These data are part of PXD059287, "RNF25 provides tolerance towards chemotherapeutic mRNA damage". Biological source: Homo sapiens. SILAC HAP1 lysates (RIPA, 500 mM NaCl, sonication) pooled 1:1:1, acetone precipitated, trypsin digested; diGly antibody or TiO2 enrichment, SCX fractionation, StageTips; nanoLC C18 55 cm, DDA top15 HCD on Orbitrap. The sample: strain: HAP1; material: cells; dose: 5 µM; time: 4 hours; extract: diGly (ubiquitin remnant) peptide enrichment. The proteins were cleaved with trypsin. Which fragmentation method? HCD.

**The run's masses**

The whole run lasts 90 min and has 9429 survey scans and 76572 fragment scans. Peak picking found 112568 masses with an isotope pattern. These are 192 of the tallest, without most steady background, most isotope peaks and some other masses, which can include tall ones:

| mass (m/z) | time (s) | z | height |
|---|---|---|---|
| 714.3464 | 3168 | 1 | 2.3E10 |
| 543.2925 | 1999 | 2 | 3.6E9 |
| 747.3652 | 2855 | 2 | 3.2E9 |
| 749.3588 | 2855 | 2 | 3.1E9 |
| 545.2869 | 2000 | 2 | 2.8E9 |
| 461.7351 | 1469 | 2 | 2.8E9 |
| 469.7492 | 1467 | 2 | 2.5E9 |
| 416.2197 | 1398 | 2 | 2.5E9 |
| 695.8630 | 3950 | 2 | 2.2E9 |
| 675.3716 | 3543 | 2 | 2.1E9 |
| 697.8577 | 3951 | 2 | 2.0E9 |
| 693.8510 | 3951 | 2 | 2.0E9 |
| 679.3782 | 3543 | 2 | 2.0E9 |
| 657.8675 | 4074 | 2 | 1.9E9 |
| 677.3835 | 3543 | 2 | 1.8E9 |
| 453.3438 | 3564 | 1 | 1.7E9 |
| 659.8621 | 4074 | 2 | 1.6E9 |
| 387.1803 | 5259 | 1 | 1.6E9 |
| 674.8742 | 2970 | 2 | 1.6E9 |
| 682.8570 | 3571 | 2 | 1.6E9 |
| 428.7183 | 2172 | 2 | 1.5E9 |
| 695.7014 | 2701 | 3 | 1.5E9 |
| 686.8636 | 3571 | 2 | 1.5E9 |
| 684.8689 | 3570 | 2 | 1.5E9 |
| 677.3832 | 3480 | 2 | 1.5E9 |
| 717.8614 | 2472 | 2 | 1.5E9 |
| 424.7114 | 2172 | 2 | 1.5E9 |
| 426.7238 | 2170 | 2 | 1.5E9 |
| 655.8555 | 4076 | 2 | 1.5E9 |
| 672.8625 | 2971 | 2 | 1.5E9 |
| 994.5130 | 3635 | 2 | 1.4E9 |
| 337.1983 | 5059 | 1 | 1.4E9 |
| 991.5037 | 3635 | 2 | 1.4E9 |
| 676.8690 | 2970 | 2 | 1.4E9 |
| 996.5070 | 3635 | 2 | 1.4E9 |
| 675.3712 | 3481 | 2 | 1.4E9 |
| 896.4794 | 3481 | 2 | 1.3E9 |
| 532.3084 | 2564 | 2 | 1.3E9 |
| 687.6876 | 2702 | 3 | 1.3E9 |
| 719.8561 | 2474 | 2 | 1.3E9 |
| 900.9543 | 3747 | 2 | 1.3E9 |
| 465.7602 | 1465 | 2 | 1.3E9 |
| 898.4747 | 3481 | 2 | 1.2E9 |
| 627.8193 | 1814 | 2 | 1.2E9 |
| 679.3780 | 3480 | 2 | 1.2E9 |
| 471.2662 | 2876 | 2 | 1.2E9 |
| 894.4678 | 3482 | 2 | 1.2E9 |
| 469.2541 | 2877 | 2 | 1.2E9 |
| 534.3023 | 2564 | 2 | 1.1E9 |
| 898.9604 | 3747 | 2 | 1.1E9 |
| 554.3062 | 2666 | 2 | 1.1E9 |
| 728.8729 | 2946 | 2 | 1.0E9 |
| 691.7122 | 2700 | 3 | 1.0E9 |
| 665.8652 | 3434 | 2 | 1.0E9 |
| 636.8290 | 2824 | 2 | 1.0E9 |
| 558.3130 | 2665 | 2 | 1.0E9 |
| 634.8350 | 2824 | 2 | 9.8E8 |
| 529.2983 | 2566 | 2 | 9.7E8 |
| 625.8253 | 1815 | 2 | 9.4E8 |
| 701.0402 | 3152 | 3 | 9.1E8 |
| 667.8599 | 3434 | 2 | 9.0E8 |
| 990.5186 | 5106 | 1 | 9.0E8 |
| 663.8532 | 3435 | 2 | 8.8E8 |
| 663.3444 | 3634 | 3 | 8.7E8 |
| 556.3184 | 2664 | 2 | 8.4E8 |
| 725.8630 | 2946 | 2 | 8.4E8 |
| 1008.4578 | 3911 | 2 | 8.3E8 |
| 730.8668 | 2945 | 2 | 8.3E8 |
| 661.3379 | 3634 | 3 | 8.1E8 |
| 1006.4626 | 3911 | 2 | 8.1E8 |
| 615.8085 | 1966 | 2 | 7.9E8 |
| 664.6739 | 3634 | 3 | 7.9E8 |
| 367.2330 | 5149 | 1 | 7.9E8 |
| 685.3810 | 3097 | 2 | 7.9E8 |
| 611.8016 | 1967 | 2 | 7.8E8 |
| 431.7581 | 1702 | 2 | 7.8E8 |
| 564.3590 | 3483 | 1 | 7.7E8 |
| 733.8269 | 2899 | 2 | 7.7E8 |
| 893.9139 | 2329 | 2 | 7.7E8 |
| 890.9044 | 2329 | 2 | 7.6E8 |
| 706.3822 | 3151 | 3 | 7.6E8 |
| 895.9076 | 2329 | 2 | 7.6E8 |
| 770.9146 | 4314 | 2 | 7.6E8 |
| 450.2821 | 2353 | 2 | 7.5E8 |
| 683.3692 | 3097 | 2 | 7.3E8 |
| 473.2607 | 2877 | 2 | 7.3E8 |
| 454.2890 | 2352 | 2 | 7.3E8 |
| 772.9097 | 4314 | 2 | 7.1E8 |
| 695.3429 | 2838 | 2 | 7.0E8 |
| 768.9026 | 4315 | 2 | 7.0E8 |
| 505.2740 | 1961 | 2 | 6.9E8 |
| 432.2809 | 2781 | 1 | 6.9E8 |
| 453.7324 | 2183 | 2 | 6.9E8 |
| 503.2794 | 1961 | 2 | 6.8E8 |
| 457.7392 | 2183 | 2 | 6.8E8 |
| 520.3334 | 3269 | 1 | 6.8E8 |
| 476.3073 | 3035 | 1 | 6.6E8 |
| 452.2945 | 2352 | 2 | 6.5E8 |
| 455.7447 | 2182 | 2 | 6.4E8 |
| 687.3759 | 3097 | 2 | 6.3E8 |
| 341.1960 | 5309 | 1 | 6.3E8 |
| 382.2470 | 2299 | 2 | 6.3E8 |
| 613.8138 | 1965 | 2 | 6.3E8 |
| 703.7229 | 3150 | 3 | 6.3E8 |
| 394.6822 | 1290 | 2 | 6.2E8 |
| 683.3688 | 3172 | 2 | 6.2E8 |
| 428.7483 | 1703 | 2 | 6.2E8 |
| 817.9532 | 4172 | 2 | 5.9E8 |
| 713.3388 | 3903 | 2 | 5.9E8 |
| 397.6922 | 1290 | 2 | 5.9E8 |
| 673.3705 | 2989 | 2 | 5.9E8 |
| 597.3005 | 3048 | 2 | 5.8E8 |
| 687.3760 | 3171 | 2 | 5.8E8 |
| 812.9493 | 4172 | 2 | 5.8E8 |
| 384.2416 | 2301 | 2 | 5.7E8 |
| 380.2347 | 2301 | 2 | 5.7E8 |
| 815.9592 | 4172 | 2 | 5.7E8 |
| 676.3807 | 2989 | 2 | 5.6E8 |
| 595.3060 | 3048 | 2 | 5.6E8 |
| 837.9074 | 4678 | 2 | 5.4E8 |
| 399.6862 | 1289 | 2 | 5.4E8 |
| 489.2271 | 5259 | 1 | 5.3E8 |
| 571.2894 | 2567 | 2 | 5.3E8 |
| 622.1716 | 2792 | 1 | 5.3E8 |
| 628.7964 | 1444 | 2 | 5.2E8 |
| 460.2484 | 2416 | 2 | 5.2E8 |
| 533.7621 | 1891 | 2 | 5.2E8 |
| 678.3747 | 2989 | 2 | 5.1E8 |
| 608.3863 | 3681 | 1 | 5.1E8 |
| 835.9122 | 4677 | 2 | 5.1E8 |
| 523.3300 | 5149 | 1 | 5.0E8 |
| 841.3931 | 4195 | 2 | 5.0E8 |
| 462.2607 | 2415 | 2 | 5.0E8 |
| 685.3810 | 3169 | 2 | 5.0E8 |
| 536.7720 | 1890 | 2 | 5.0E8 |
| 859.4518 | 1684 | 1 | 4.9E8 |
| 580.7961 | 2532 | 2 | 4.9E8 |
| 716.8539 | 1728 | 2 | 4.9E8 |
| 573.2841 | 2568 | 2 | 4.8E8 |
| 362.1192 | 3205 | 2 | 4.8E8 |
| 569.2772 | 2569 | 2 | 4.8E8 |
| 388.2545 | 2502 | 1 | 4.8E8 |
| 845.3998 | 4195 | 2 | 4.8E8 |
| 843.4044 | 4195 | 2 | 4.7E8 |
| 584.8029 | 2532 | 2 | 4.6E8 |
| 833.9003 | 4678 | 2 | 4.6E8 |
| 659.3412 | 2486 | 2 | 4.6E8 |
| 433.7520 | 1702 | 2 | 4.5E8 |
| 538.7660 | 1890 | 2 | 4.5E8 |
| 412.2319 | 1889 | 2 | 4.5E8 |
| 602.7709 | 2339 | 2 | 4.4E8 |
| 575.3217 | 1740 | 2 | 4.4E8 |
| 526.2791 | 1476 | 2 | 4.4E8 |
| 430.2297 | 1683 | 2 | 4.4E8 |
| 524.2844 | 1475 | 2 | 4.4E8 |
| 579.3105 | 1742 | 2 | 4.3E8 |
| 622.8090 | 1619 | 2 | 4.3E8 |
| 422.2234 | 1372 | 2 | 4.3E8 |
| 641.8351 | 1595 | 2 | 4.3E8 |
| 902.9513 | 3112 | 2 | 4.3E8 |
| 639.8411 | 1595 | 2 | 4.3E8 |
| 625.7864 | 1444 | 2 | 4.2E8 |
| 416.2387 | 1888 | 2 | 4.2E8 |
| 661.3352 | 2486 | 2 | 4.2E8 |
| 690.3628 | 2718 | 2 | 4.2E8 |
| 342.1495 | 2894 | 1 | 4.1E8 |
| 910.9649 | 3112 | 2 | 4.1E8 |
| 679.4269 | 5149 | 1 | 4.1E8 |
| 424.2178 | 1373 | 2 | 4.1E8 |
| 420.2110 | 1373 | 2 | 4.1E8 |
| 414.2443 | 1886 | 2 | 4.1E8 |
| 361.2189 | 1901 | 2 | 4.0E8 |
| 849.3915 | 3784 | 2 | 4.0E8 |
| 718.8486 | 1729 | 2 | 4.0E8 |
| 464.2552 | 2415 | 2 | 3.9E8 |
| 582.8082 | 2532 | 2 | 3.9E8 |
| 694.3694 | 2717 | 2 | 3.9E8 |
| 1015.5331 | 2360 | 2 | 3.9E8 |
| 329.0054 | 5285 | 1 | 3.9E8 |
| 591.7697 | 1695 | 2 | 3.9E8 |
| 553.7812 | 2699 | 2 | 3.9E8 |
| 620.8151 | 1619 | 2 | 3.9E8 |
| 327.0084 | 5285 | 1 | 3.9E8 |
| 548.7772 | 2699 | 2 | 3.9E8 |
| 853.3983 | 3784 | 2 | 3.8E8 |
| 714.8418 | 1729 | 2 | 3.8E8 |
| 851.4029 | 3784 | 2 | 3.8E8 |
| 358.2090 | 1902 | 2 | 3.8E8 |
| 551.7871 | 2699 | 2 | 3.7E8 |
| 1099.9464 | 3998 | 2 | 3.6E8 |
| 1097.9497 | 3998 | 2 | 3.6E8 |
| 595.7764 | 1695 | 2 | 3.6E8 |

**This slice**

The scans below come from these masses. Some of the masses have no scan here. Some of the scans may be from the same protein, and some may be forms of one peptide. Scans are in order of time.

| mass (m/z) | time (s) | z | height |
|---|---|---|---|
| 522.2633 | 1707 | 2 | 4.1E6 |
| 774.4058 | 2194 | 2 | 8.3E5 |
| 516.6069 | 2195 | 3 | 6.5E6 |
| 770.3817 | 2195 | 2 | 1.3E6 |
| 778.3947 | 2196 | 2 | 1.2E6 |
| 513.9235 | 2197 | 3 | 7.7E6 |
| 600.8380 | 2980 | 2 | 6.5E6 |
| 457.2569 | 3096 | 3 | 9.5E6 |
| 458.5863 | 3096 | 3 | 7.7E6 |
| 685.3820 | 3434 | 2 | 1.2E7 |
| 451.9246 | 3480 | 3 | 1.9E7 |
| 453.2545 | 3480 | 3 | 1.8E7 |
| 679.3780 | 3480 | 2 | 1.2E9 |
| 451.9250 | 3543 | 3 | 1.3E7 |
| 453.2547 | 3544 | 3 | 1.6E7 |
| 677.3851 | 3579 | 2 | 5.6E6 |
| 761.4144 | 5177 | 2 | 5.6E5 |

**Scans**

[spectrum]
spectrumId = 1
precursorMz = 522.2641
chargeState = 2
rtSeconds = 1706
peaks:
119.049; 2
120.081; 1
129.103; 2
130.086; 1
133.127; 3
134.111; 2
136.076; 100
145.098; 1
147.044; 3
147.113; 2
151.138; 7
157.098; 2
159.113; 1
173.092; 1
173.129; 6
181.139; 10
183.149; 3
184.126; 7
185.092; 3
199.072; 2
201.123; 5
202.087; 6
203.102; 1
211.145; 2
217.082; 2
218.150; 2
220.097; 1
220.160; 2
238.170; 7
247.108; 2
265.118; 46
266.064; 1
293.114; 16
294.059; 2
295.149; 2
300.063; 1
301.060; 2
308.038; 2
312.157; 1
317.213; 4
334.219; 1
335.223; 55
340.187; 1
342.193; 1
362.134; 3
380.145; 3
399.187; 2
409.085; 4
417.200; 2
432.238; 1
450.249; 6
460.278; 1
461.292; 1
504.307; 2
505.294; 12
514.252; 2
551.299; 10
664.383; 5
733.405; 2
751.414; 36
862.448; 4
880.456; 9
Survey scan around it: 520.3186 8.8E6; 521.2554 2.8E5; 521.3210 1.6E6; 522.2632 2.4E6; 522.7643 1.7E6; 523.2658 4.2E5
Peak assignments: 151.138 is y(1) +K[Label:2H(4)], 238.170 is y(2) +S, 335.223 is y(3) +P, 450.249 is y(4) +D, 551.299 is y(5) +T, 664.383 is y(6) +L, 751.414 is y(7) +S, 880.456 is y(8) +E, 293.114 is b(2) +YE, 380.145 is b(3) +S, 133.127 is y(1)-H2O, 134.111 is y(1)-NH3, 220.160 is y(2)-H2O, 317.213 is y(3)-H2O, 432.238 is y(4)-H2O, 733.405 is y(7)-H2O, 862.448 is y(8)-H2O, 362.134 is b(3)-H2O, 265.118 is a(2), 157.098 is int PS-CO, 173.129 is int SL-CO, 185.092 is int PS, 199.072 is int ES-H2O, 201.123 is int SL, 217.082 is int ES, 417.200 is int SLTD, 136.076 is imm Y
Proposed sequence: YESLTDPSK[Label:2H(4)], confident, 99%
From: Heat shock protein HSP 90-beta (HSP90AB1, P08238) (or a close relative)

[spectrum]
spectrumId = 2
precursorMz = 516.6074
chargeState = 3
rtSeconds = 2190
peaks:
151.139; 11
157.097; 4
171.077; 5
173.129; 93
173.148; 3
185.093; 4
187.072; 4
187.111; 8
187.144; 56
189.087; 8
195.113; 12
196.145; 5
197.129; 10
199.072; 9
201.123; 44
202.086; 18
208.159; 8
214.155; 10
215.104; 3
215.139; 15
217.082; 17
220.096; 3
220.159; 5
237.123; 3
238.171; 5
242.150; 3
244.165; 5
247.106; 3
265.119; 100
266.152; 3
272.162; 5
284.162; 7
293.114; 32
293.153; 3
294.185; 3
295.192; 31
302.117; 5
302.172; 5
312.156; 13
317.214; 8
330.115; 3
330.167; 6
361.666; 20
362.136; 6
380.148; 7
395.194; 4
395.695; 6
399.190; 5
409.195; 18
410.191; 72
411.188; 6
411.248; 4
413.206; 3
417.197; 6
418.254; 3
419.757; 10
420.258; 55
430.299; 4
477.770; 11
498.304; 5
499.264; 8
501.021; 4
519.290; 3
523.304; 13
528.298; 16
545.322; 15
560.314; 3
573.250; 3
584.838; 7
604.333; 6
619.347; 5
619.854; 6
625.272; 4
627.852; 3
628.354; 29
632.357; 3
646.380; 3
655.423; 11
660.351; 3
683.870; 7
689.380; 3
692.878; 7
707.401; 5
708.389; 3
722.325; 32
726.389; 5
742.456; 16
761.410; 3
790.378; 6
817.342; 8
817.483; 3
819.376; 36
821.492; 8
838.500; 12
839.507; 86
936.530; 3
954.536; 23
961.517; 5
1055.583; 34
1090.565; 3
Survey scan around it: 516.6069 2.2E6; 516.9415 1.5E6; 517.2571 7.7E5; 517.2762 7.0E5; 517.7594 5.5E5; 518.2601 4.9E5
Relative to scan 1, the neutral mass is about 504.29 Da heavier. Recurring here: scan 1's b(2), b(3) and y(1). Moved by the same mass: scan 1's y(2) to 742.456 (y(7) here), y(3) to 839.507 (y(8) here), y(4) to 954.536 (y(9) here), y(5) to 1055.583 (y(10) here).
Peak assignments: 151.139 is y(1) +K[Label:2H(4)], 208.159 is y(2) +G, 295.192 is y(3) +S, 523.304 is y(5) +LD, 655.423 is y(6) +K[Label:2H(4)], 742.456 is y(7) +S, 839.507 is y(8) +P, 420.258 is y(8)^2, 954.536 is y(9) +D, 477.770 is y(9)^2, 1055.583 is y(10) +T, 528.298 is y(10)^2, 584.838 is y(11)^2 +L, 628.354 is y(12)^2 +S, 692.878 is y(13)^2 +E, 293.114 is b(2) +YE, 380.148 is b(3) +S, 821.492 is y(8)-H2O, 411.248 is y(8)-H2O^2, 936.530 is y(9)-H2O, 519.290 is y(10)-H2O^2, 619.347 is y(12)-H2O^2, 683.870 is y(13)-H2O^2, 362.136 is b(3)-H2O, 265.119 is a(2), 157.097 is int PS-CO, 173.129 is int SL-CO, 185.093 is int PS, 187.144 is int LT-CO, 189.087 is int ES-CO, 197.129 is int LT-H2O, 199.072 is int ES-H2O, 201.123 is int SL, 215.139 is int LT, 217.082 is int ES, 220.159 is int SK[Label:2H(4)], 284.162 is int SLT-H2O, 302.172 is int SLT, 312.156 is int ESL-H2O, 317.214 is int PSK[Label:2H(4)], 330.167 is int ESL, 417.197 is int SLTD, 430.299 is int PSK[Label:2H(4)]L, 545.322 is int PSK[Label:2H(4)]LD, 632.357 is int PSK[Label:2H(4)]LDS, 619.854 is y(12)-H2O^2 iso1
Proposed sequence: YESLTDPSK[Label:2H(4)]LDSGK[Label:2H(4)], confident, 99%
From: Heat shock protein HSP 90-beta (HSP90AB1, P08238) (or a close relative)

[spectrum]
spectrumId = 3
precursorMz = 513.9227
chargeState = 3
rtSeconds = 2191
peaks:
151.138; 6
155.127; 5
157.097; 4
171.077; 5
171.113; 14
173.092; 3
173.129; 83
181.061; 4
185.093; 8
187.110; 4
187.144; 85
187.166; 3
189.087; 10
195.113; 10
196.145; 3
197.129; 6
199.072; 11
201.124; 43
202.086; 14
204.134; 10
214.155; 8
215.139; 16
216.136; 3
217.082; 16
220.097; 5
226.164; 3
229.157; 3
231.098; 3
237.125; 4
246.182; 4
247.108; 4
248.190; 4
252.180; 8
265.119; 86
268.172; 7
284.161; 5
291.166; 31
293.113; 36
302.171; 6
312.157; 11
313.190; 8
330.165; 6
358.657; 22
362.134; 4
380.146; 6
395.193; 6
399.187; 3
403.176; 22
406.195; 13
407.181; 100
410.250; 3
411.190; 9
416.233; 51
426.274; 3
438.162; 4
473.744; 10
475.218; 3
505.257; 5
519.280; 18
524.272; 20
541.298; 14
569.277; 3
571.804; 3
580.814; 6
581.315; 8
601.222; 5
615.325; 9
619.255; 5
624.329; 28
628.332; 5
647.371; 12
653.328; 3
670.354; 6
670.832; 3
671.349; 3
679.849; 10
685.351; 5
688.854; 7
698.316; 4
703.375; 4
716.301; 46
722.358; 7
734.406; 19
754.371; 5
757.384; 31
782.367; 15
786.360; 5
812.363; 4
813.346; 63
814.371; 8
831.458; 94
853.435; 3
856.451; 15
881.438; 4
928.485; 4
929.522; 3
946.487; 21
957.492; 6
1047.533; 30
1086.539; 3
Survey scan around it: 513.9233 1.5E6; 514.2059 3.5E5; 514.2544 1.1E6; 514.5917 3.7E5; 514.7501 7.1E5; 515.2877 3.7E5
Against scan 2, the neutral mass is about 8.05 Da lighter. Recurring here: scan 2's b(2) and b(3). Shifted by that mass, divided by the ion's charge: that scan's y(6) to 647.371, y(7) to 734.406, y(8) to 831.458, y(8)^2 to 416.233, y(9) to 946.487.
Peak assignments: 204.134 is y(2) +GK, 291.166 is y(3) +S, 406.195 is y(4) +D, 519.280 is y(5) +L, 647.371 is y(6) +K, 734.406 is y(7) +S, 831.458 is y(8) +P, 416.233 is y(8)^2, 946.487 is y(9) +D, 473.744 is y(9)^2, 1047.533 is y(10) +T, 524.272 is y(10)^2, 580.814 is y(11)^2 +L, 624.329 is y(12)^2 +S, 688.854 is y(13)^2 +E, 293.113 is b(2) +YE, 380.146 is b(3) +S, 187.110 is y(2)-NH3, 928.485 is y(9)-H2O, 571.804 is y(11)-H2O^2, 615.325 is y(12)-H2O^2, 679.849 is y(13)-H2O^2, 362.134 is b(3)-H2O, 475.218 is b(4)-H2O, 265.119 is a(2), 284.161 is int SLT-H2O, 302.171 is int SLT, 312.157 is int ESL-H2O, 313.190 is int PSK, 330.165 is int ESL, 426.274 is int PSKL, 541.298 is int PSKLD, 628.332 is int PSKLDS, 581.315 is y(11)^2 iso1
Proposed sequence: YESLTDPSKLDSGK, confident, 99%
From: Heat shock protein HSP 90-beta (HSP90AB1, P08238) (or a close relative)

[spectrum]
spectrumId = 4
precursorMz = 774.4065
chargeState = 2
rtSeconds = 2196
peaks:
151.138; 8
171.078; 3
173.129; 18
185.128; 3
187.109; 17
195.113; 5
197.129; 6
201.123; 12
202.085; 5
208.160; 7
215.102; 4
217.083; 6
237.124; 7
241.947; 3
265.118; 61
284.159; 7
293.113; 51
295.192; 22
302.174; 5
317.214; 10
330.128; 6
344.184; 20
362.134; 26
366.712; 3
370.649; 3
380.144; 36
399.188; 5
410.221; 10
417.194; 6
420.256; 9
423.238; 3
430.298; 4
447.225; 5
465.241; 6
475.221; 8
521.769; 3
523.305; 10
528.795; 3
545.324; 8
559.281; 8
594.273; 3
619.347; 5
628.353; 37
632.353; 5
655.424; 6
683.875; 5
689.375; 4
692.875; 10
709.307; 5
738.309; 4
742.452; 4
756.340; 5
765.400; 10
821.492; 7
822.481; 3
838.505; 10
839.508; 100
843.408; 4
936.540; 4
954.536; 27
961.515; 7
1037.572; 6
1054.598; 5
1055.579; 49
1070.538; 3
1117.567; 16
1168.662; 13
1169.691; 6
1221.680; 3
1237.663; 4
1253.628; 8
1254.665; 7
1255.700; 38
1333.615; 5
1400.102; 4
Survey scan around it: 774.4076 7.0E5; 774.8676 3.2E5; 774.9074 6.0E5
Same neutral mass as scan 2, in a different charge state and at about the same time. Recurring here: scan 2's y(6), y(7), y(8), y(8)^2, y(9), y(10), y(12)^2 and y(13)^2.
Peak assignments: 151.138 is y(1) +K[Label:2H(4)], 208.160 is y(2) +G, 295.192 is y(3) +S, 410.221 is y(4) +D, 523.305 is y(5) +L, 655.424 is y(6) +K[Label:2H(4)], 742.452 is y(7) +S, 839.508 is y(8) +P, 420.256 is y(8)^2, 954.536 is y(9) +D, 1055.579 is y(10) +T, 1168.662 is y(11) +L, 1255.700 is y(12) +S, 628.353 is y(12)^2, 692.875 is y(13)^2 +E, 293.113 is b(2) +YE, 380.144 is b(3) +S, 594.273 is b(5) +LT, 709.307 is b(6) +D, 1253.628 is b(11), 821.492 is y(8)-H2O, 822.481 is y(8)-NH3, 936.540 is y(9)-H2O, 1037.572 is y(10)-H2O, 619.347 is y(12)-H2O^2, 683.875 is y(13)-H2O^2, 362.134 is b(3)-H2O, 475.221 is b(4)-H2O, 265.118 is a(2), 765.400 is precursor-H2O^2, 173.129 is int SL-CO, 201.123 is int SL, 217.083 is int ES, 284.159 is int SLT-H2O, 302.174 is int SLT, 317.214 is int PSK[Label:2H(4)], 430.298 is int PSK[Label:2H(4)]L, 545.324 is int PSK[Label:2H(4)]LD, 632.353 is int PSK[Label:2H(4)]LDS
Proposed sequence: YESLTDPSK[Label:2H(4)]LDSGK[Label:2H(4)], confident, 99%
From: Heat shock protein HSP 90-beta (HSP90AB1, P08238) (or a close relative)

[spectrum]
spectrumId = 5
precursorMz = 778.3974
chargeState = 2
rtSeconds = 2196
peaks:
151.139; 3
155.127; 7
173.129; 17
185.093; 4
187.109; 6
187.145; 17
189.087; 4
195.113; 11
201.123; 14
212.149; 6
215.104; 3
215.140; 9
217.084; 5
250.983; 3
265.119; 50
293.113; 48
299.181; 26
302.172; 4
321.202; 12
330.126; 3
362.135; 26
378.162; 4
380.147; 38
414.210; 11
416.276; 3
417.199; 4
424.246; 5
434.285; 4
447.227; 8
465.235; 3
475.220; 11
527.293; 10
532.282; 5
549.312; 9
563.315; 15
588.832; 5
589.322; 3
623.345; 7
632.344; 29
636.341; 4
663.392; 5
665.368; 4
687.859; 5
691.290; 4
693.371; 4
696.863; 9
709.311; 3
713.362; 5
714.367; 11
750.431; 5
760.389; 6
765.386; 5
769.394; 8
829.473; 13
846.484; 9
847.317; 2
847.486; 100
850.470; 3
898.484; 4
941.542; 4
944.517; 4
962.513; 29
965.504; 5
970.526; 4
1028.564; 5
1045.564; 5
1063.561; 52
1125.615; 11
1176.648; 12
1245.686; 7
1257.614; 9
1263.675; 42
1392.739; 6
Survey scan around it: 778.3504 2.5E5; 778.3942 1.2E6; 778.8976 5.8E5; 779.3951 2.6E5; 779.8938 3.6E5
Against scan 3, this peptide measures about 16.03 Da heavier. The peaks in common include scan 3's b(2) and b(3). Moved by the same mass, divided by the ion's charge: that scan's y(6) to 663.392, y(7) to 750.431, y(8) to 847.486, y(8)^2 to 424.246, y(9) to 962.513.
Peak assignments: 155.127 is y(1) +K[Label:13C(6)15N(2)], 212.149 is y(2) +G, 299.181 is y(3) +S, 414.210 is y(4) +D, 527.293 is y(5) +L, 663.392 is y(6) +K[Label:13C(6)15N(2)], 750.431 is y(7) +S, 847.486 is y(8) +P, 424.246 is y(8)^2, 962.513 is y(9) +D, 1063.561 is y(10) +T, 532.282 is y(10)^2, 1176.648 is y(11) +L, 588.832 is y(11)^2, 1263.675 is y(12) +S, 632.344 is y(12)^2, 1392.739 is y(13) +E, 696.863 is y(13)^2, 293.113 is b(2) +YE, 380.147 is b(3) +S, 709.311 is b(6) +LTD, 1257.614 is b(11), 829.473 is y(8)-H2O, 944.517 is y(9)-H2O, 1045.564 is y(10)-H2O, 623.345 is y(12)-H2O^2, 687.859 is y(13)-H2O^2, 362.135 is b(3)-H2O, 475.220 is b(4)-H2O, 691.290 is b(6)-H2O, 265.119 is a(2), 769.394 is precursor-H2O^2, 173.129 is int SL-CO, 185.093 is int PS, 187.145 is int LT-CO, 189.087 is int ES-CO, 201.123 is int SL, 215.140 is int LT, 217.084 is int ES, 302.172 is int SLT, 321.202 is int PSK[Label:13C(6)15N(2)], 417.199 is int SLTD, 434.285 is int PSK[Label:13C(6)15N(2)]L, 549.312 is int PSK[Label:13C(6)15N(2)]LD, 636.341 is int PSK[Label:13C(6)15N(2)]LDS
Proposed sequence: YESLTDPSK[Label:13C(6)15N(2)]LDSGK[Label:13C(6)15N(2)], confident, 99%
From: Heat shock protein HSP 90-beta (HSP90AB1, P08238) (or a close relative)

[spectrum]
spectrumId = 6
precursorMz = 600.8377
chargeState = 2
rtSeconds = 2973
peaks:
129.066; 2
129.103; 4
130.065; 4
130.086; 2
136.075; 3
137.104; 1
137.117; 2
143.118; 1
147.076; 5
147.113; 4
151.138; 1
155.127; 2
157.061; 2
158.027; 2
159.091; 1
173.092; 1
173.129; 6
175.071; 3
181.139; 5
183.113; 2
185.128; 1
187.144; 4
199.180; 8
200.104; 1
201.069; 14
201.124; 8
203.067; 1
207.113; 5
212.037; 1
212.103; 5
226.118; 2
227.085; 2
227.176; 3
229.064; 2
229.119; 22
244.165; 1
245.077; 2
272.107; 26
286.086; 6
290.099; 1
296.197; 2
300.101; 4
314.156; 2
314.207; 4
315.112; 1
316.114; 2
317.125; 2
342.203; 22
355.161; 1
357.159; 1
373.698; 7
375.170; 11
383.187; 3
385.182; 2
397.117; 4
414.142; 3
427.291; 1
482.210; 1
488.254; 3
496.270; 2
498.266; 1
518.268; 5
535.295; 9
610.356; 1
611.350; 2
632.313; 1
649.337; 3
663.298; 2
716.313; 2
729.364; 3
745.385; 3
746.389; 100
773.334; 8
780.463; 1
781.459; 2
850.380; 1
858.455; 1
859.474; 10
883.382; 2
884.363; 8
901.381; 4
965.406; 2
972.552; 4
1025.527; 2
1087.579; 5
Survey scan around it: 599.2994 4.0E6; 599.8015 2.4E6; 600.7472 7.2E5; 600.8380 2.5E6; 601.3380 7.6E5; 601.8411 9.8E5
Peak assignments: 181.139 is y(1) +R[Label:13C(6)], 535.295 is y(4) +PQE, 649.337 is y(5) +N, 746.389 is y(6) +P, 373.698 is y(6)^2, 859.474 is y(7) +I, 972.552 is y(8) +I, 1087.579 is y(9) +D, 229.119 is b(2) +ID, 342.203 is b(3) +I, 518.268 is y(4)-NH3, 632.313 is y(5)-NH3, 729.364 is y(6)-NH3, 201.124 is a(2), 314.207 is a(3), 199.180 is int II-CO, 212.103 is int PN, 226.118 is int PQ, 227.176 is int II, 355.161 is int PQE
Proposed sequence: IDIIPNPQER[Label:13C(6)], confident, 99%
From: Heat shock protein HSP 90-beta (HSP90AB1, P08238) (or a close relative)

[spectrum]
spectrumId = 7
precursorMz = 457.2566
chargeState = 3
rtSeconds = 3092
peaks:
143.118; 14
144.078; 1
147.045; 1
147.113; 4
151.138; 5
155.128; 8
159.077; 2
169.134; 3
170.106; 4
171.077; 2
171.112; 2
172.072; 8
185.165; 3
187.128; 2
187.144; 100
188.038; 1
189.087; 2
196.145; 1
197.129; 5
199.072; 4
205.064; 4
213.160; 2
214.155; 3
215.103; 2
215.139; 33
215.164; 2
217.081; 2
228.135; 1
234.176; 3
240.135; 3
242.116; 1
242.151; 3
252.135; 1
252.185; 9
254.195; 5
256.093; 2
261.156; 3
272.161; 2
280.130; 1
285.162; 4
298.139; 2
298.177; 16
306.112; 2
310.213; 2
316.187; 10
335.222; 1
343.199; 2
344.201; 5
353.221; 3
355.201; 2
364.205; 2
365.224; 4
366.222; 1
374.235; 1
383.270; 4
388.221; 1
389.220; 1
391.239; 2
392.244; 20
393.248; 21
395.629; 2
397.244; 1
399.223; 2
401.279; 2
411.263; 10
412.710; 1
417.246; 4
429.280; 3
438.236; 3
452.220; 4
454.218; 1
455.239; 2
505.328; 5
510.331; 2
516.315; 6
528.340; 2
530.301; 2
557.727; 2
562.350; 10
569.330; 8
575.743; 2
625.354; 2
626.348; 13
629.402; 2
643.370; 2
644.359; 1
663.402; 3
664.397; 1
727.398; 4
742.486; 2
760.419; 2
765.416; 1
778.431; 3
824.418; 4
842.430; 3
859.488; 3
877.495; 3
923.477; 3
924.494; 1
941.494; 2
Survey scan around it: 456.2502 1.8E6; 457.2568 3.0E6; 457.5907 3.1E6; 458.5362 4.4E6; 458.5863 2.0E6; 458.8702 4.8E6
Peak assignments: 151.138 is y(1) +K[Label:2H(4)], 252.185 is y(2) +T, 399.223 is y(3) +M[Oxidation], 569.330 is y(5) +IG, 626.348 is y(6) +G, 727.398 is y(7) +T, 364.205 is y(7)^2, 842.430 is y(8) +D, 941.494 is y(9) +V, 215.139 is b(2) +TL, 316.187 is b(3) +T, 528.340 is b(5) +IV, 643.370 is b(6) +D, 234.176 is y(2)-H2O, 335.222 is y(3)-CH4SO, 392.244 is y(4)-CH4SO, 438.236 is y(4)-H2O, 505.328 is y(5)-CH4SO, 562.350 is y(6)-CH4SO, 663.402 is y(7)-CH4SO, 355.201 is y(7)-H2O^2, 778.431 is y(8)-CH4SO, 824.418 is y(8)-H2O, 412.710 is y(8)-H2O^2, 877.495 is y(9)-CH4SO, 923.477 is y(9)-H2O, 197.129 is b(2)-H2O, 298.177 is b(3)-H2O, 411.263 is b(4)-H2O, 510.331 is b(5)-H2O, 625.354 is b(6)-H2O, 187.144 is a(2), 143.118 is int GI-CO, 159.077 is int TG, 171.112 is int GI, 185.165 is int IV-CO, 189.087 is int DT-CO, 199.072 is int DT-H2O, 205.064 is int GM[Oxidation], 213.160 is int IV, 215.103 is int VD, 217.081 is int DT, 228.135 is int GIG, 272.161 is int TGI, 306.112 is int GM[Oxidation]T
Proposed sequence: TLTIVDTGIGM[Oxidation]TK[Label:2H(4)], possible, 50%; alternatively TLTLVDTGIGM[Oxidation]TK[Label:2H(4)], possible, 50%
Mass alone cannot separate the I and L versions.
From: Heat shock protein HSP 90-beta (HSP90AB1, P08238) (or a close relative)

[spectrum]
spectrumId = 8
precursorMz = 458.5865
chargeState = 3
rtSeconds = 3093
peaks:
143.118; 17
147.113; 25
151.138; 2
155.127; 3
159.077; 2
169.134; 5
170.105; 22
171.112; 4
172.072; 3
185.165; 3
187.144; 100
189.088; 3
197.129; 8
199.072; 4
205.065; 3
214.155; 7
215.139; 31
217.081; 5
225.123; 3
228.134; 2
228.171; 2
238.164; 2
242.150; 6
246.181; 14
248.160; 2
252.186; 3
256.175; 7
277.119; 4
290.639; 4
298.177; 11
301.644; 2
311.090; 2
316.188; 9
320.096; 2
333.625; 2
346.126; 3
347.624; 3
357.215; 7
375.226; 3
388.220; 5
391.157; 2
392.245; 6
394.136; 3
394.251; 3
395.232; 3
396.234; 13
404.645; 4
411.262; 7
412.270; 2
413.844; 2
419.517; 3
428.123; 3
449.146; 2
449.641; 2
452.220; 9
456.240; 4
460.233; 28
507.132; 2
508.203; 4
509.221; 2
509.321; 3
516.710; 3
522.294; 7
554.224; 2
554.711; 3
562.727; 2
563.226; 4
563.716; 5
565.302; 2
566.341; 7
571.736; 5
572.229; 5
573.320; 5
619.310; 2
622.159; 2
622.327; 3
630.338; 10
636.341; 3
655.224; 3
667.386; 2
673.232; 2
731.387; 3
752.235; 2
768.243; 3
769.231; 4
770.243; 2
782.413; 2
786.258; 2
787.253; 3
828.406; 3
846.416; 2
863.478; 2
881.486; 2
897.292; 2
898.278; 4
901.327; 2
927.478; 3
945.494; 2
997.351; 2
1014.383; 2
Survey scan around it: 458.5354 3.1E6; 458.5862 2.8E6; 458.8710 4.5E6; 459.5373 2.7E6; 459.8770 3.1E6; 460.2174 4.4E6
Peak assignments: 155.127 is y(1) +K[Label:13C(6)15N(2)], 256.175 is y(2) +T, 460.233 is y(4) +GM[Oxidation], 573.320 is y(5) +I, 630.338 is y(6) +G, 731.387 is y(7) +T, 846.416 is y(8) +D, 215.139 is b(2) +TL, 316.188 is b(3) +T, 238.164 is y(2)-H2O, 396.234 is y(4)-CH4SO, 509.321 is y(5)-CH4SO, 566.341 is y(6)-CH4SO, 667.386 is y(7)-CH4SO, 782.413 is y(8)-CH4SO, 828.406 is y(8)-H2O, 881.486 is y(9)-CH4SO, 927.478 is y(9)-H2O, 197.129 is b(2)-H2O, 298.177 is b(3)-H2O, 411.262 is b(4)-H2O, 187.144 is a(2), 143.118 is int GI-CO, 159.077 is int TG, 171.112 is int GI, 189.088 is int DT-CO, 199.072 is int DT-H2O, 205.065 is int GM[Oxidation], 217.081 is int DT, 228.134 is int GIG
Proposed sequence: TLTIVDTGIGM[Oxidation]TK[Label:13C(6)15N(2)], possible, 50%; alternatively TLTLVDTGIGM[Oxidation]TK[Label:13C(6)15N(2)], possible, 50%
Mass alone cannot separate the I and L versions.
From: Heat shock protein HSP 90-beta (HSP90AB1, P08238) (or a close relative)

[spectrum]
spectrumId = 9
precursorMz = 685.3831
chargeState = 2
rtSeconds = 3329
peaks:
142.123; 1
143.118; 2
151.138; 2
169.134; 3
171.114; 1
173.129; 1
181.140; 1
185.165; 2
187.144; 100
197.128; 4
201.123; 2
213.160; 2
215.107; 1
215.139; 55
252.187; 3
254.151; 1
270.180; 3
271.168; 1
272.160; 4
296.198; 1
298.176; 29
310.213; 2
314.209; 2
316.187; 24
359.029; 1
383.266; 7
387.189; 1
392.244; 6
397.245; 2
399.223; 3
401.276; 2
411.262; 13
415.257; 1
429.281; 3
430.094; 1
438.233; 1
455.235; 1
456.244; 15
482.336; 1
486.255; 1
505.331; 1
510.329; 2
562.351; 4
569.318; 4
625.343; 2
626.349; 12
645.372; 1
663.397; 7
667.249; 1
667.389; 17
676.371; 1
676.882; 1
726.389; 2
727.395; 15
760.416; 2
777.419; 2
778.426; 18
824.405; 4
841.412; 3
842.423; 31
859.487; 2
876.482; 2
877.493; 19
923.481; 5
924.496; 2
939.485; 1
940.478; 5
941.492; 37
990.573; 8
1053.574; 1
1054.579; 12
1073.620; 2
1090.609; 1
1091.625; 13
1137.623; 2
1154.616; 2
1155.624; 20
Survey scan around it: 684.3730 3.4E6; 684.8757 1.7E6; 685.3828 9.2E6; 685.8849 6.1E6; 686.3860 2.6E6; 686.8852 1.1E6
Peak assignments: 151.138 is y(1) +K[Label:2H(4)], 252.187 is y(2) +T, 399.223 is y(3) +M[Oxidation], 456.244 is y(4) +G, 626.349 is y(6) +GI, 727.395 is y(7) +T, 842.423 is y(8) +D, 941.492 is y(9) +V, 1054.579 is y(10) +I, 1155.624 is y(11) +T, 215.139 is b(2) +TL, 316.187 is b(3) +T, 392.244 is y(4)-CH4SO, 438.233 is y(4)-H2O, 505.331 is y(5)-CH4SO, 562.351 is y(6)-CH4SO, 663.397 is y(7)-CH4SO, 778.426 is y(8)-CH4SO, 877.493 is y(9)-CH4SO, 923.481 is y(9)-H2O, 990.573 is y(10)-CH4SO, 1091.625 is y(11)-CH4SO, 1137.623 is y(11)-H2O, 197.128 is b(2)-H2O, 298.176 is b(3)-H2O, 411.262 is b(4)-H2O, 510.329 is b(5)-H2O, 187.144 is a(2), 676.371 is precursor-H2O^2, 143.118 is int GI-CO, 171.114 is int GI, 185.165 is int IV-CO, 213.160 is int IV, 254.151 is int TGI-H2O, 272.160 is int TGI, 296.198 is int TIV-H2O, 314.209 is int TIV, 387.189 is int DTGI
Proposed sequence: TLTIVDTGIGM[Oxidation]TK[Label:2H(4)], possible, 50%; alternatively TLTLVDTGIGM[Oxidation]TK[Label:2H(4)], possible, 50%
Mass alone cannot separate the I and L versions.
From: Heat shock protein HSP 90-beta (HSP90AB1, P08238) (or a close relative)

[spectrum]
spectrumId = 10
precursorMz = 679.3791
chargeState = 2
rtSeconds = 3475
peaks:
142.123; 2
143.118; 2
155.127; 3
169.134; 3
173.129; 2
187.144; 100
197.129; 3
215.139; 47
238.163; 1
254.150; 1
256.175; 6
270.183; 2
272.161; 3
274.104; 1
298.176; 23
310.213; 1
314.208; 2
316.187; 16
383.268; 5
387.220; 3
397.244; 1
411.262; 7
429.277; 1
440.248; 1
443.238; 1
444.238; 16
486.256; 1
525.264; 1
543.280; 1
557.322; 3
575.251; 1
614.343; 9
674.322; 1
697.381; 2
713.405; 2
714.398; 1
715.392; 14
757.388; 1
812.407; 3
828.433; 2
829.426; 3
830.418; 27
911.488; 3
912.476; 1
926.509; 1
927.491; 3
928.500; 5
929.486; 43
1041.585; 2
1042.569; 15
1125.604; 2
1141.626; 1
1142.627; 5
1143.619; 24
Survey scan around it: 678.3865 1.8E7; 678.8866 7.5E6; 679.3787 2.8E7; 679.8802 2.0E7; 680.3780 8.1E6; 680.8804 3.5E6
Peak assignments: 155.127 is y(1) +K[Label:13C(6)15N(2)], 256.175 is y(2) +T, 387.220 is y(3) +M, 444.238 is y(4) +G, 557.322 is y(5) +I, 614.343 is y(6) +G, 715.392 is y(7) +T, 830.418 is y(8) +D, 929.486 is y(9) +V, 1042.569 is y(10) +I, 1143.619 is y(11) +T, 215.139 is b(2) +TL, 316.187 is b(3) +T, 238.163 is y(2)-H2O, 697.381 is y(7)-H2O, 812.407 is y(8)-H2O, 1125.604 is y(11)-H2O, 197.129 is b(2)-H2O, 298.176 is b(3)-H2O, 411.262 is b(4)-H2O, 187.144 is a(2), 254.150 is int TGI-H2O, 272.161 is int TGI, 274.104 is int DTG, 314.208 is int TIV
Proposed sequence: TLTIVDTGIGMTK[Label:13C(6)15N(2)], possible, 50%; alternatively TLTLVDTGIGMTK[Label:13C(6)15N(2)], possible, 50%
Mass alone cannot separate the I and L versions.
From: Heat shock protein HSP 90-beta (HSP90AB1, P08238) (or a close relative)

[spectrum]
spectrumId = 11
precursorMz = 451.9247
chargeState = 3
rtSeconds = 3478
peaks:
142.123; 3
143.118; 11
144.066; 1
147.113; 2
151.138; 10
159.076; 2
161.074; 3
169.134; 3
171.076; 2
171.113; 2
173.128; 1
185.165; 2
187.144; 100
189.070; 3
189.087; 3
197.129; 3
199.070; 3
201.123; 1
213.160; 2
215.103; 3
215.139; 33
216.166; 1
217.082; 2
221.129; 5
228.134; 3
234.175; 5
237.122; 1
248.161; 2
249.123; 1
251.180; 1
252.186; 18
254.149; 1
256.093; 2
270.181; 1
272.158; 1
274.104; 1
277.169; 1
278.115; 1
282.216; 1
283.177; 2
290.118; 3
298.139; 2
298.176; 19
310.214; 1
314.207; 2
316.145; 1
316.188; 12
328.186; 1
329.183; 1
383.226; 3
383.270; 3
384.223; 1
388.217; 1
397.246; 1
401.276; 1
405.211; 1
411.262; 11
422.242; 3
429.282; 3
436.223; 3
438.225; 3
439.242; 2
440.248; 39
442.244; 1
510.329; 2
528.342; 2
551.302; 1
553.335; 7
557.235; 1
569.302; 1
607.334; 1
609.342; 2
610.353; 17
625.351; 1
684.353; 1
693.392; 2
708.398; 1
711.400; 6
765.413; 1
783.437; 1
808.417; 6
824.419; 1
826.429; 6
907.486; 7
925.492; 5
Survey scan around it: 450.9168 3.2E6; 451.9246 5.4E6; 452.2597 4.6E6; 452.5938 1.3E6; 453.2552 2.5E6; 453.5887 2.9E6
Peak assignments: 151.138 is y(1) +K[Label:2H(4)], 252.186 is y(2) +T, 383.226 is y(3) +M, 440.248 is y(4) +G, 553.335 is y(5) +I, 277.169 is y(5)^2, 610.353 is y(6) +G, 711.400 is y(7) +T, 826.429 is y(8) +D, 925.492 is y(9) +V, 215.139 is b(2) +TL, 316.188 is b(3) +T, 528.342 is b(5) +IV, 234.175 is y(2)-H2O, 422.242 is y(4)-H2O, 693.392 is y(7)-H2O, 808.417 is y(8)-H2O, 907.486 is y(9)-H2O, 197.129 is b(2)-H2O, 298.176 is b(3)-H2O, 411.262 is b(4)-H2O, 510.329 is b(5)-H2O, 625.351 is b(6)-H2O, 187.144 is a(2), 143.118 is int GI-CO, 159.076 is int TG, 161.074 is int GM-CO, 171.113 is int GI, 185.165 is int IV-CO, 189.070 is int GM, 189.087 is int DT-CO, 199.070 is int DT-H2O, 213.160 is int IV, 215.103 is int VD, 217.082 is int DT, 228.134 is int GIG, 254.149 is int TGI-H2O, 256.093 is int DTG-H2O, 272.158 is int TGI, 274.104 is int DTG, 290.118 is int GMT, 314.207 is int TIV, 328.186 is int IVD, 329.183 is int TGIG
Proposed sequence: TLTIVDTGIGMTK[Label:2H(4)], possible, 50%; alternatively TLTLVDTGIGMTK[Label:2H(4)], possible, 50%
Mass alone cannot separate the I and L versions.
From: Heat shock protein HSP 90-beta (HSP90AB1, P08238) (or a close relative)

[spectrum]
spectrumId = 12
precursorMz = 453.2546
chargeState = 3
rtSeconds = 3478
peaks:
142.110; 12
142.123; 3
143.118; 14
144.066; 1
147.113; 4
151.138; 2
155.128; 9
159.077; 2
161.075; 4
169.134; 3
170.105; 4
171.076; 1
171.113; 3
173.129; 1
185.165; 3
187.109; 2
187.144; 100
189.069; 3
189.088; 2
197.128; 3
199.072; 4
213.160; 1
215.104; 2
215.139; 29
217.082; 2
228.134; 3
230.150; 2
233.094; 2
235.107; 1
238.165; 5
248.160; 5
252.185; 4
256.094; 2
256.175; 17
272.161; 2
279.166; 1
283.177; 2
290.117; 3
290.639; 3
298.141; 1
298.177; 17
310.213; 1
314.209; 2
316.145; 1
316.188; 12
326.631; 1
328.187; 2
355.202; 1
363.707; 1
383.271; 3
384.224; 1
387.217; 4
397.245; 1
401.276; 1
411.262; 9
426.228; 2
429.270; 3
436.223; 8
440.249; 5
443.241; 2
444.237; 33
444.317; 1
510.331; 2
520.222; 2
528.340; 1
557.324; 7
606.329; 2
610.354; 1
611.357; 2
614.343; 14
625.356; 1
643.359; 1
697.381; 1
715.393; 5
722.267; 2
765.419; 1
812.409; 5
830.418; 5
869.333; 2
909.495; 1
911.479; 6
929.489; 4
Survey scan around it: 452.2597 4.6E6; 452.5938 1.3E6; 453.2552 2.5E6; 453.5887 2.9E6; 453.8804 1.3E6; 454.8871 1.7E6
Peak assignments: 155.128 is y(1) +K[Label:13C(6)15N(2)], 256.175 is y(2) +T, 387.217 is y(3) +M, 444.237 is y(4) +G, 557.324 is y(5) +I, 279.166 is y(5)^2, 614.343 is y(6) +G, 715.393 is y(7) +T, 830.418 is y(8) +D, 929.489 is y(9) +V, 215.139 is b(2) +TL, 316.188 is b(3) +T, 429.270 is b(4) +I, 528.340 is b(5) +V, 238.165 is y(2)-H2O, 426.228 is y(4)-H2O, 697.381 is y(7)-H2O, 812.409 is y(8)-H2O, 911.479 is y(9)-H2O, 197.128 is b(2)-H2O, 298.177 is b(3)-H2O, 411.262 is b(4)-H2O, 510.331 is b(5)-H2O, 625.356 is b(6)-H2O, 187.144 is a(2), 401.276 is a(4), 143.118 is int GI-CO, 159.077 is int TG, 161.075 is int GM-CO, 171.113 is int GI, 185.165 is int IV-CO, 187.109 is int VD-CO, 189.069 is int GM, 189.088 is int DT-CO, 199.072 is int DT-H2O, 213.160 is int IV, 215.104 is int VD, 217.082 is int DT, 228.134 is int GIG, 233.094 is int MT, 272.161 is int TGI, 290.117 is int GMT, 314.209 is int TIV, 328.187 is int IVD
Proposed sequence: TLTIVDTGIGMTK[Label:13C(6)15N(2)], possible, 50%; alternatively TLTLVDTGIGMTK[Label:13C(6)15N(2)], possible, 50%
Mass alone cannot separate the I and L versions.
From: Heat shock protein HSP 90-beta (HSP90AB1, P08238) (or a close relative)

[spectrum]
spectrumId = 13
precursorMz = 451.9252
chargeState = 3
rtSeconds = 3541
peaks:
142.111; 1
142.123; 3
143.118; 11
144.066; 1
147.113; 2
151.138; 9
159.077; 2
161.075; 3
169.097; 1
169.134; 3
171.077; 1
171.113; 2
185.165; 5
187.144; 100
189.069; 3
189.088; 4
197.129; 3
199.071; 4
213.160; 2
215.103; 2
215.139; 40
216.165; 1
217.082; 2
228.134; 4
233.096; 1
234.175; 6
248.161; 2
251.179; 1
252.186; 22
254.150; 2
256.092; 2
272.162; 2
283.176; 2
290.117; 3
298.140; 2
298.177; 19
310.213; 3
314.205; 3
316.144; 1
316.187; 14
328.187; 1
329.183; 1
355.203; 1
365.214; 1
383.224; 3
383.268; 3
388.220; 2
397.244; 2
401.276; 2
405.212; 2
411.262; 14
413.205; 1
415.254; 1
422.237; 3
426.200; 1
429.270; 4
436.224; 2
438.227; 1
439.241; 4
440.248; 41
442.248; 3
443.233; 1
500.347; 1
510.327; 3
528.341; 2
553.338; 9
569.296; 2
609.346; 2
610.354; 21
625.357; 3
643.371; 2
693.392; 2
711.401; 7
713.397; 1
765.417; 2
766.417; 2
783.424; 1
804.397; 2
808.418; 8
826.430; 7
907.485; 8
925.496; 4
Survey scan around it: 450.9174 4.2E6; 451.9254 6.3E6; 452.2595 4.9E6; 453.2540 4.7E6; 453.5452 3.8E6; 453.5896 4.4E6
Peak assignments: 151.138 is y(1) +K[Label:2H(4)], 252.186 is y(2) +T, 383.224 is y(3) +M, 440.248 is y(4) +G, 553.338 is y(5) +I, 610.354 is y(6) +G, 711.401 is y(7) +T, 826.430 is y(8) +D, 925.496 is y(9) +V, 215.139 is b(2) +TL, 316.187 is b(3) +T, 429.270 is b(4) +I, 528.341 is b(5) +V, 643.371 is b(6) +D, 234.175 is y(2)-H2O, 365.214 is y(3)-H2O, 422.237 is y(4)-H2O, 693.392 is y(7)-H2O, 808.418 is y(8)-H2O, 907.485 is y(9)-H2O, 197.129 is b(2)-H2O, 298.177 is b(3)-H2O, 411.262 is b(4)-H2O, 510.327 is b(5)-H2O, 625.357 is b(6)-H2O, 783.424 is b(8)-H2O, 187.144 is a(2), 401.276 is a(4), 500.347 is a(5), 143.118 is int GI-CO, 159.077 is int TG, 161.075 is int GM-CO, 171.113 is int GI, 185.165 is int IV-CO, 189.069 is int GM, 189.088 is int DT-CO, 199.071 is int DT-H2O, 213.160 is int IV, 215.103 is int VD, 217.082 is int DT, 228.134 is int GIG, 233.096 is int MT, 254.150 is int TGI-H2O, 272.162 is int TGI, 290.117 is int GMT, 328.187 is int IVD, 329.183 is int TGIG
Proposed sequence: TLTIVDTGIGMTK[Label:2H(4)], possible, 50%; alternatively TLTLVDTGIGMTK[Label:2H(4)], possible, 50%
Mass alone cannot separate the I and L versions.
From: Heat shock protein HSP 90-beta (HSP90AB1, P08238) (or a close relative)

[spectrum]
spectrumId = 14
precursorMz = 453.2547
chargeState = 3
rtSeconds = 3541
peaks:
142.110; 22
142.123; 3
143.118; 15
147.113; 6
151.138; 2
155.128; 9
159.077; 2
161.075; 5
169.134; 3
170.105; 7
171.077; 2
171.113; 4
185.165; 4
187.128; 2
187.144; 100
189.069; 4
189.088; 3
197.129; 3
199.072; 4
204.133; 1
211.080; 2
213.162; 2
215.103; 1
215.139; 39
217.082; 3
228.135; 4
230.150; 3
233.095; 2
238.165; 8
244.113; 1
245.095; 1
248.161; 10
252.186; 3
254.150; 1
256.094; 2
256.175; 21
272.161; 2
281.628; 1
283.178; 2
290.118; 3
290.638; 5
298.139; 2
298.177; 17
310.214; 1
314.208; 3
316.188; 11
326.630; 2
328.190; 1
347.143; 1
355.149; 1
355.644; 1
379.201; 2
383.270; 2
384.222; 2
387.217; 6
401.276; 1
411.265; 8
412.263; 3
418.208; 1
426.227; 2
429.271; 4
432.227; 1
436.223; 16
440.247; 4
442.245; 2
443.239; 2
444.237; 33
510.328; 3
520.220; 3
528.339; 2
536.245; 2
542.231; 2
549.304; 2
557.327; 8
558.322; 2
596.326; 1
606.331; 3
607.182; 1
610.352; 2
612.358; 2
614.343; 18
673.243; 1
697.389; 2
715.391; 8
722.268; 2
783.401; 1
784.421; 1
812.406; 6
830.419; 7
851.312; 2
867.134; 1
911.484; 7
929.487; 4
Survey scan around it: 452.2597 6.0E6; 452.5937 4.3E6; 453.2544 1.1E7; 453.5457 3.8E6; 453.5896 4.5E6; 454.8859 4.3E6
Peak assignments: 155.128 is y(1) +K[Label:13C(6)15N(2)], 256.175 is y(2) +T, 387.217 is y(3) +M, 444.237 is y(4) +G, 557.327 is y(5) +I, 614.343 is y(6) +G, 715.391 is y(7) +T, 830.419 is y(8) +D, 929.487 is y(9) +V, 215.139 is b(2) +TL, 316.188 is b(3) +T, 429.271 is b(4) +I, 528.339 is b(5) +V, 238.165 is y(2)-H2O, 426.227 is y(4)-H2O, 812.406 is y(8)-H2O, 911.484 is y(9)-H2O, 197.129 is b(2)-H2O, 298.177 is b(3)-H2O, 411.265 is b(4)-H2O, 510.328 is b(5)-H2O, 187.144 is a(2), 401.276 is a(4), 143.118 is int GI-CO, 159.077 is int TG, 161.075 is int GM-CO, 171.113 is int GI, 185.165 is int IV-CO, 189.069 is int GM, 189.088 is int DT-CO, 199.072 is int DT-H2O, 213.162 is int IV, 215.103 is int VD, 217.082 is int DT, 228.135 is int GIG, 233.095 is int MT, 254.150 is int TGI-H2O, 272.161 is int TGI, 290.118 is int GMT, 314.208 is int TIV, 328.190 is int IVD
Proposed sequence: TLTIVDTGIGMTK[Label:13C(6)15N(2)], possible, 50%; alternatively TLTLVDTGIGMTK[Label:13C(6)15N(2)], possible, 50%
Mass alone cannot separate the I and L versions.
From: Heat shock protein HSP 90-beta (HSP90AB1, P08238) (or a close relative)

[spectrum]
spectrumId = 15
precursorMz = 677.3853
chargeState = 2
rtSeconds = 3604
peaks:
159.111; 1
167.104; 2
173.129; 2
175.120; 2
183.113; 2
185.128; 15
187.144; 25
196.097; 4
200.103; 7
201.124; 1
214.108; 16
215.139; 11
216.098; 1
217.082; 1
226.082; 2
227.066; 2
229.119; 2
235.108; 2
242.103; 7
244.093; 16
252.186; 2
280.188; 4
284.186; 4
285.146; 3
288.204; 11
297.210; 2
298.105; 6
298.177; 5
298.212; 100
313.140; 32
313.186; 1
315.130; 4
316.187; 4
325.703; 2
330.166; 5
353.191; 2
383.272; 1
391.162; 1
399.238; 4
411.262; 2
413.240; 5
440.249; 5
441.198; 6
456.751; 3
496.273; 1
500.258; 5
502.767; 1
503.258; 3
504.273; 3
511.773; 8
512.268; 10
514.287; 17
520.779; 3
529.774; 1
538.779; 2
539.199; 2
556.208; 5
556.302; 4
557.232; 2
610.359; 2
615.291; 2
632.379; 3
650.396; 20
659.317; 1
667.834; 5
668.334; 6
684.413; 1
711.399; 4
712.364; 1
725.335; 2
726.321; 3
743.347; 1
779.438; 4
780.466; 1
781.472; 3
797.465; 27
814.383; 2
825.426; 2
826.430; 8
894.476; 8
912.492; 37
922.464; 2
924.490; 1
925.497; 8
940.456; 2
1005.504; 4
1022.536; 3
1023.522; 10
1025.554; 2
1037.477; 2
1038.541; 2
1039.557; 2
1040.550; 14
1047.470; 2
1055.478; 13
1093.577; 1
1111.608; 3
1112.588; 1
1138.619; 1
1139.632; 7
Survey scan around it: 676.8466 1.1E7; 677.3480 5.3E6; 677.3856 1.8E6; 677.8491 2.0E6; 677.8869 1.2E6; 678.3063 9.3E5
Peak assignments: 252.186 is y(2) +TK[Label:2H(4)], 440.249 is y(4) +GM, 610.359 is y(6) +GI, 711.399 is y(7) +T, 826.430 is y(8) +D, 925.497 is y(9) +V, 1139.632 is y(11) +TI, 215.139 is b(2) +TL, 316.187 is b(3) +T, 298.177 is b(3)-H2O, 411.262 is b(4)-H2O, 187.144 is a(2)
Proposed sequence: TLTIVDTGIGMTK[Label:2H(4)], possible, 45%; alternatively TLTLVDTGIGMTK[Label:2H(4)], possible, 45%
Mass alone cannot separate the I and L versions.
From: Heat shock protein HSP 90-beta (HSP90AB1, P08238) (or a close relative)

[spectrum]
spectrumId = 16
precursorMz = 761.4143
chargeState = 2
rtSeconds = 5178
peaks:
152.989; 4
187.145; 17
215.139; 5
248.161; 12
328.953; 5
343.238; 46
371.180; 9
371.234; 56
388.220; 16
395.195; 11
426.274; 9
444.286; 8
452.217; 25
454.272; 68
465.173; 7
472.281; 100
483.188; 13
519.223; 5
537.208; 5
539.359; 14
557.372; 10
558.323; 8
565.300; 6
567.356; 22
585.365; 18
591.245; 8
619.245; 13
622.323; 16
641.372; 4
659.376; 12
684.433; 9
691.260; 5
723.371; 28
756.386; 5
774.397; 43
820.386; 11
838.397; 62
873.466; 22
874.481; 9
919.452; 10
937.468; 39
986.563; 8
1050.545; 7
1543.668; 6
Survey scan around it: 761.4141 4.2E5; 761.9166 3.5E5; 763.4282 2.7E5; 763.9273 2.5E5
Peak assignments: 248.161 is y(2) +TK, 395.195 is y(3) +M[Oxidation], 452.217 is y(4) +G, 565.300 is y(5) +I, 622.323 is y(6) +G, 723.371 is y(7) +T, 838.397 is y(8) +D, 937.468 is y(9) +V, 1050.545 is y(10) +I, 371.234 is b(3) +RTL, 472.281 is b(4) +T, 585.365 is b(5) +I, 684.433 is b(6) +V, 388.220 is y(4)-CH4SO, 558.323 is y(6)-CH4SO, 774.397 is y(8)-CH4SO, 820.386 is y(8)-H2O, 873.466 is y(9)-CH4SO, 919.452 is y(9)-H2O, 454.272 is b(4)-H2O, 567.356 is b(5)-H2O, 187.145 is int TL-CO, 215.139 is int TL
Proposed sequence: RTLTIVDTGIGM[Oxidation]TK, possible, 45%; alternatively RTLTLVDTGIGM[Oxidation]TK, possible, 45%
Mass alone cannot separate the I and L versions.
From: Heat shock protein HSP 90-beta (HSP90AB1, P08238) (or a close relative)

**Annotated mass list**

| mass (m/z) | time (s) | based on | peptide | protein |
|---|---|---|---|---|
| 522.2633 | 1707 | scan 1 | YESLTDPSK[Label:2H(4)] | HSP90AB1 (or a close relative) |
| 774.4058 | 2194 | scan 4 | YESLTDPSK[Label:2H(4)]LDSGK[Label:2H(4)] | HSP90AB1 (or a close relative) |
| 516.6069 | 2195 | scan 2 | YESLTDPSK[Label:2H(4)]LDSGK[Label:2H(4)] | HSP90AB1 (or a close relative) |
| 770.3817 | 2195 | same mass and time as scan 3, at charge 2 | YESLTDPSKLDSGK | HSP90AB1 (or a close relative) |
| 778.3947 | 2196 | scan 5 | YESLTDPSK[Label:13C(6)15N(2)]LDSGK[Label:13C(6)15N(2)] | HSP90AB1 (or a close relative) |
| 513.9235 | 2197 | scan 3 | YESLTDPSKLDSGK | HSP90AB1 (or a close relative) |
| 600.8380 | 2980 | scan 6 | IDIIPNPQER[Label:13C(6)] | HSP90AB1 (or a close relative) |
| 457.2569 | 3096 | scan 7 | TLTIVDTGIGM[Oxidation]TK[Label:2H(4)] (I or L uncertain) | HSP90AB1 (or a close relative) |
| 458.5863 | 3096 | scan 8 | TLTIVDTGIGM[Oxidation]TK[Label:13C(6)15N(2)] (I or L uncertain) | HSP90AB1 (or a close relative) |
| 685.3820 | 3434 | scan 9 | TLTIVDTGIGM[Oxidation]TK[Label:2H(4)] (I or L uncertain) | HSP90AB1 (or a close relative) |
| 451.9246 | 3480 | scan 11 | TLTIVDTGIGMTK[Label:2H(4)] (I or L uncertain) | HSP90AB1 (or a close relative) |
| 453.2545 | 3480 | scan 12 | TLTIVDTGIGMTK[Label:13C(6)15N(2)] (I or L uncertain) | HSP90AB1 (or a close relative) |
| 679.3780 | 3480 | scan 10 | TLTIVDTGIGMTK[Label:13C(6)15N(2)] (I or L uncertain) | HSP90AB1 (or a close relative) |
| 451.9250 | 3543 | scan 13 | TLTIVDTGIGMTK[Label:2H(4)] (I or L uncertain) | HSP90AB1 (or a close relative) |
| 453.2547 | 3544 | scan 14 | TLTIVDTGIGMTK[Label:13C(6)15N(2)] (I or L uncertain) | HSP90AB1 (or a close relative) |
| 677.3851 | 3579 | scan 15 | TLTIVDTGIGMTK[Label:2H(4)] (I or L uncertain) | HSP90AB1 (or a close relative) |
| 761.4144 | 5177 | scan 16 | RTLTIVDTGIGM[Oxidation]TK (I or L uncertain) | HSP90AB1 (or a close relative) |

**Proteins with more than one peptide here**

- Scans 1, 2, 3, 4, 5, 6, 7, 8, 9, 10, 11, 12, 13, 14, 15 and 16: 5 peptides of Heat shock protein HSP 90-beta (HSP90AB1, P08238). These scans cover residues 56-69 and 73-95 of its 724 residues. Each could also come from a close relative.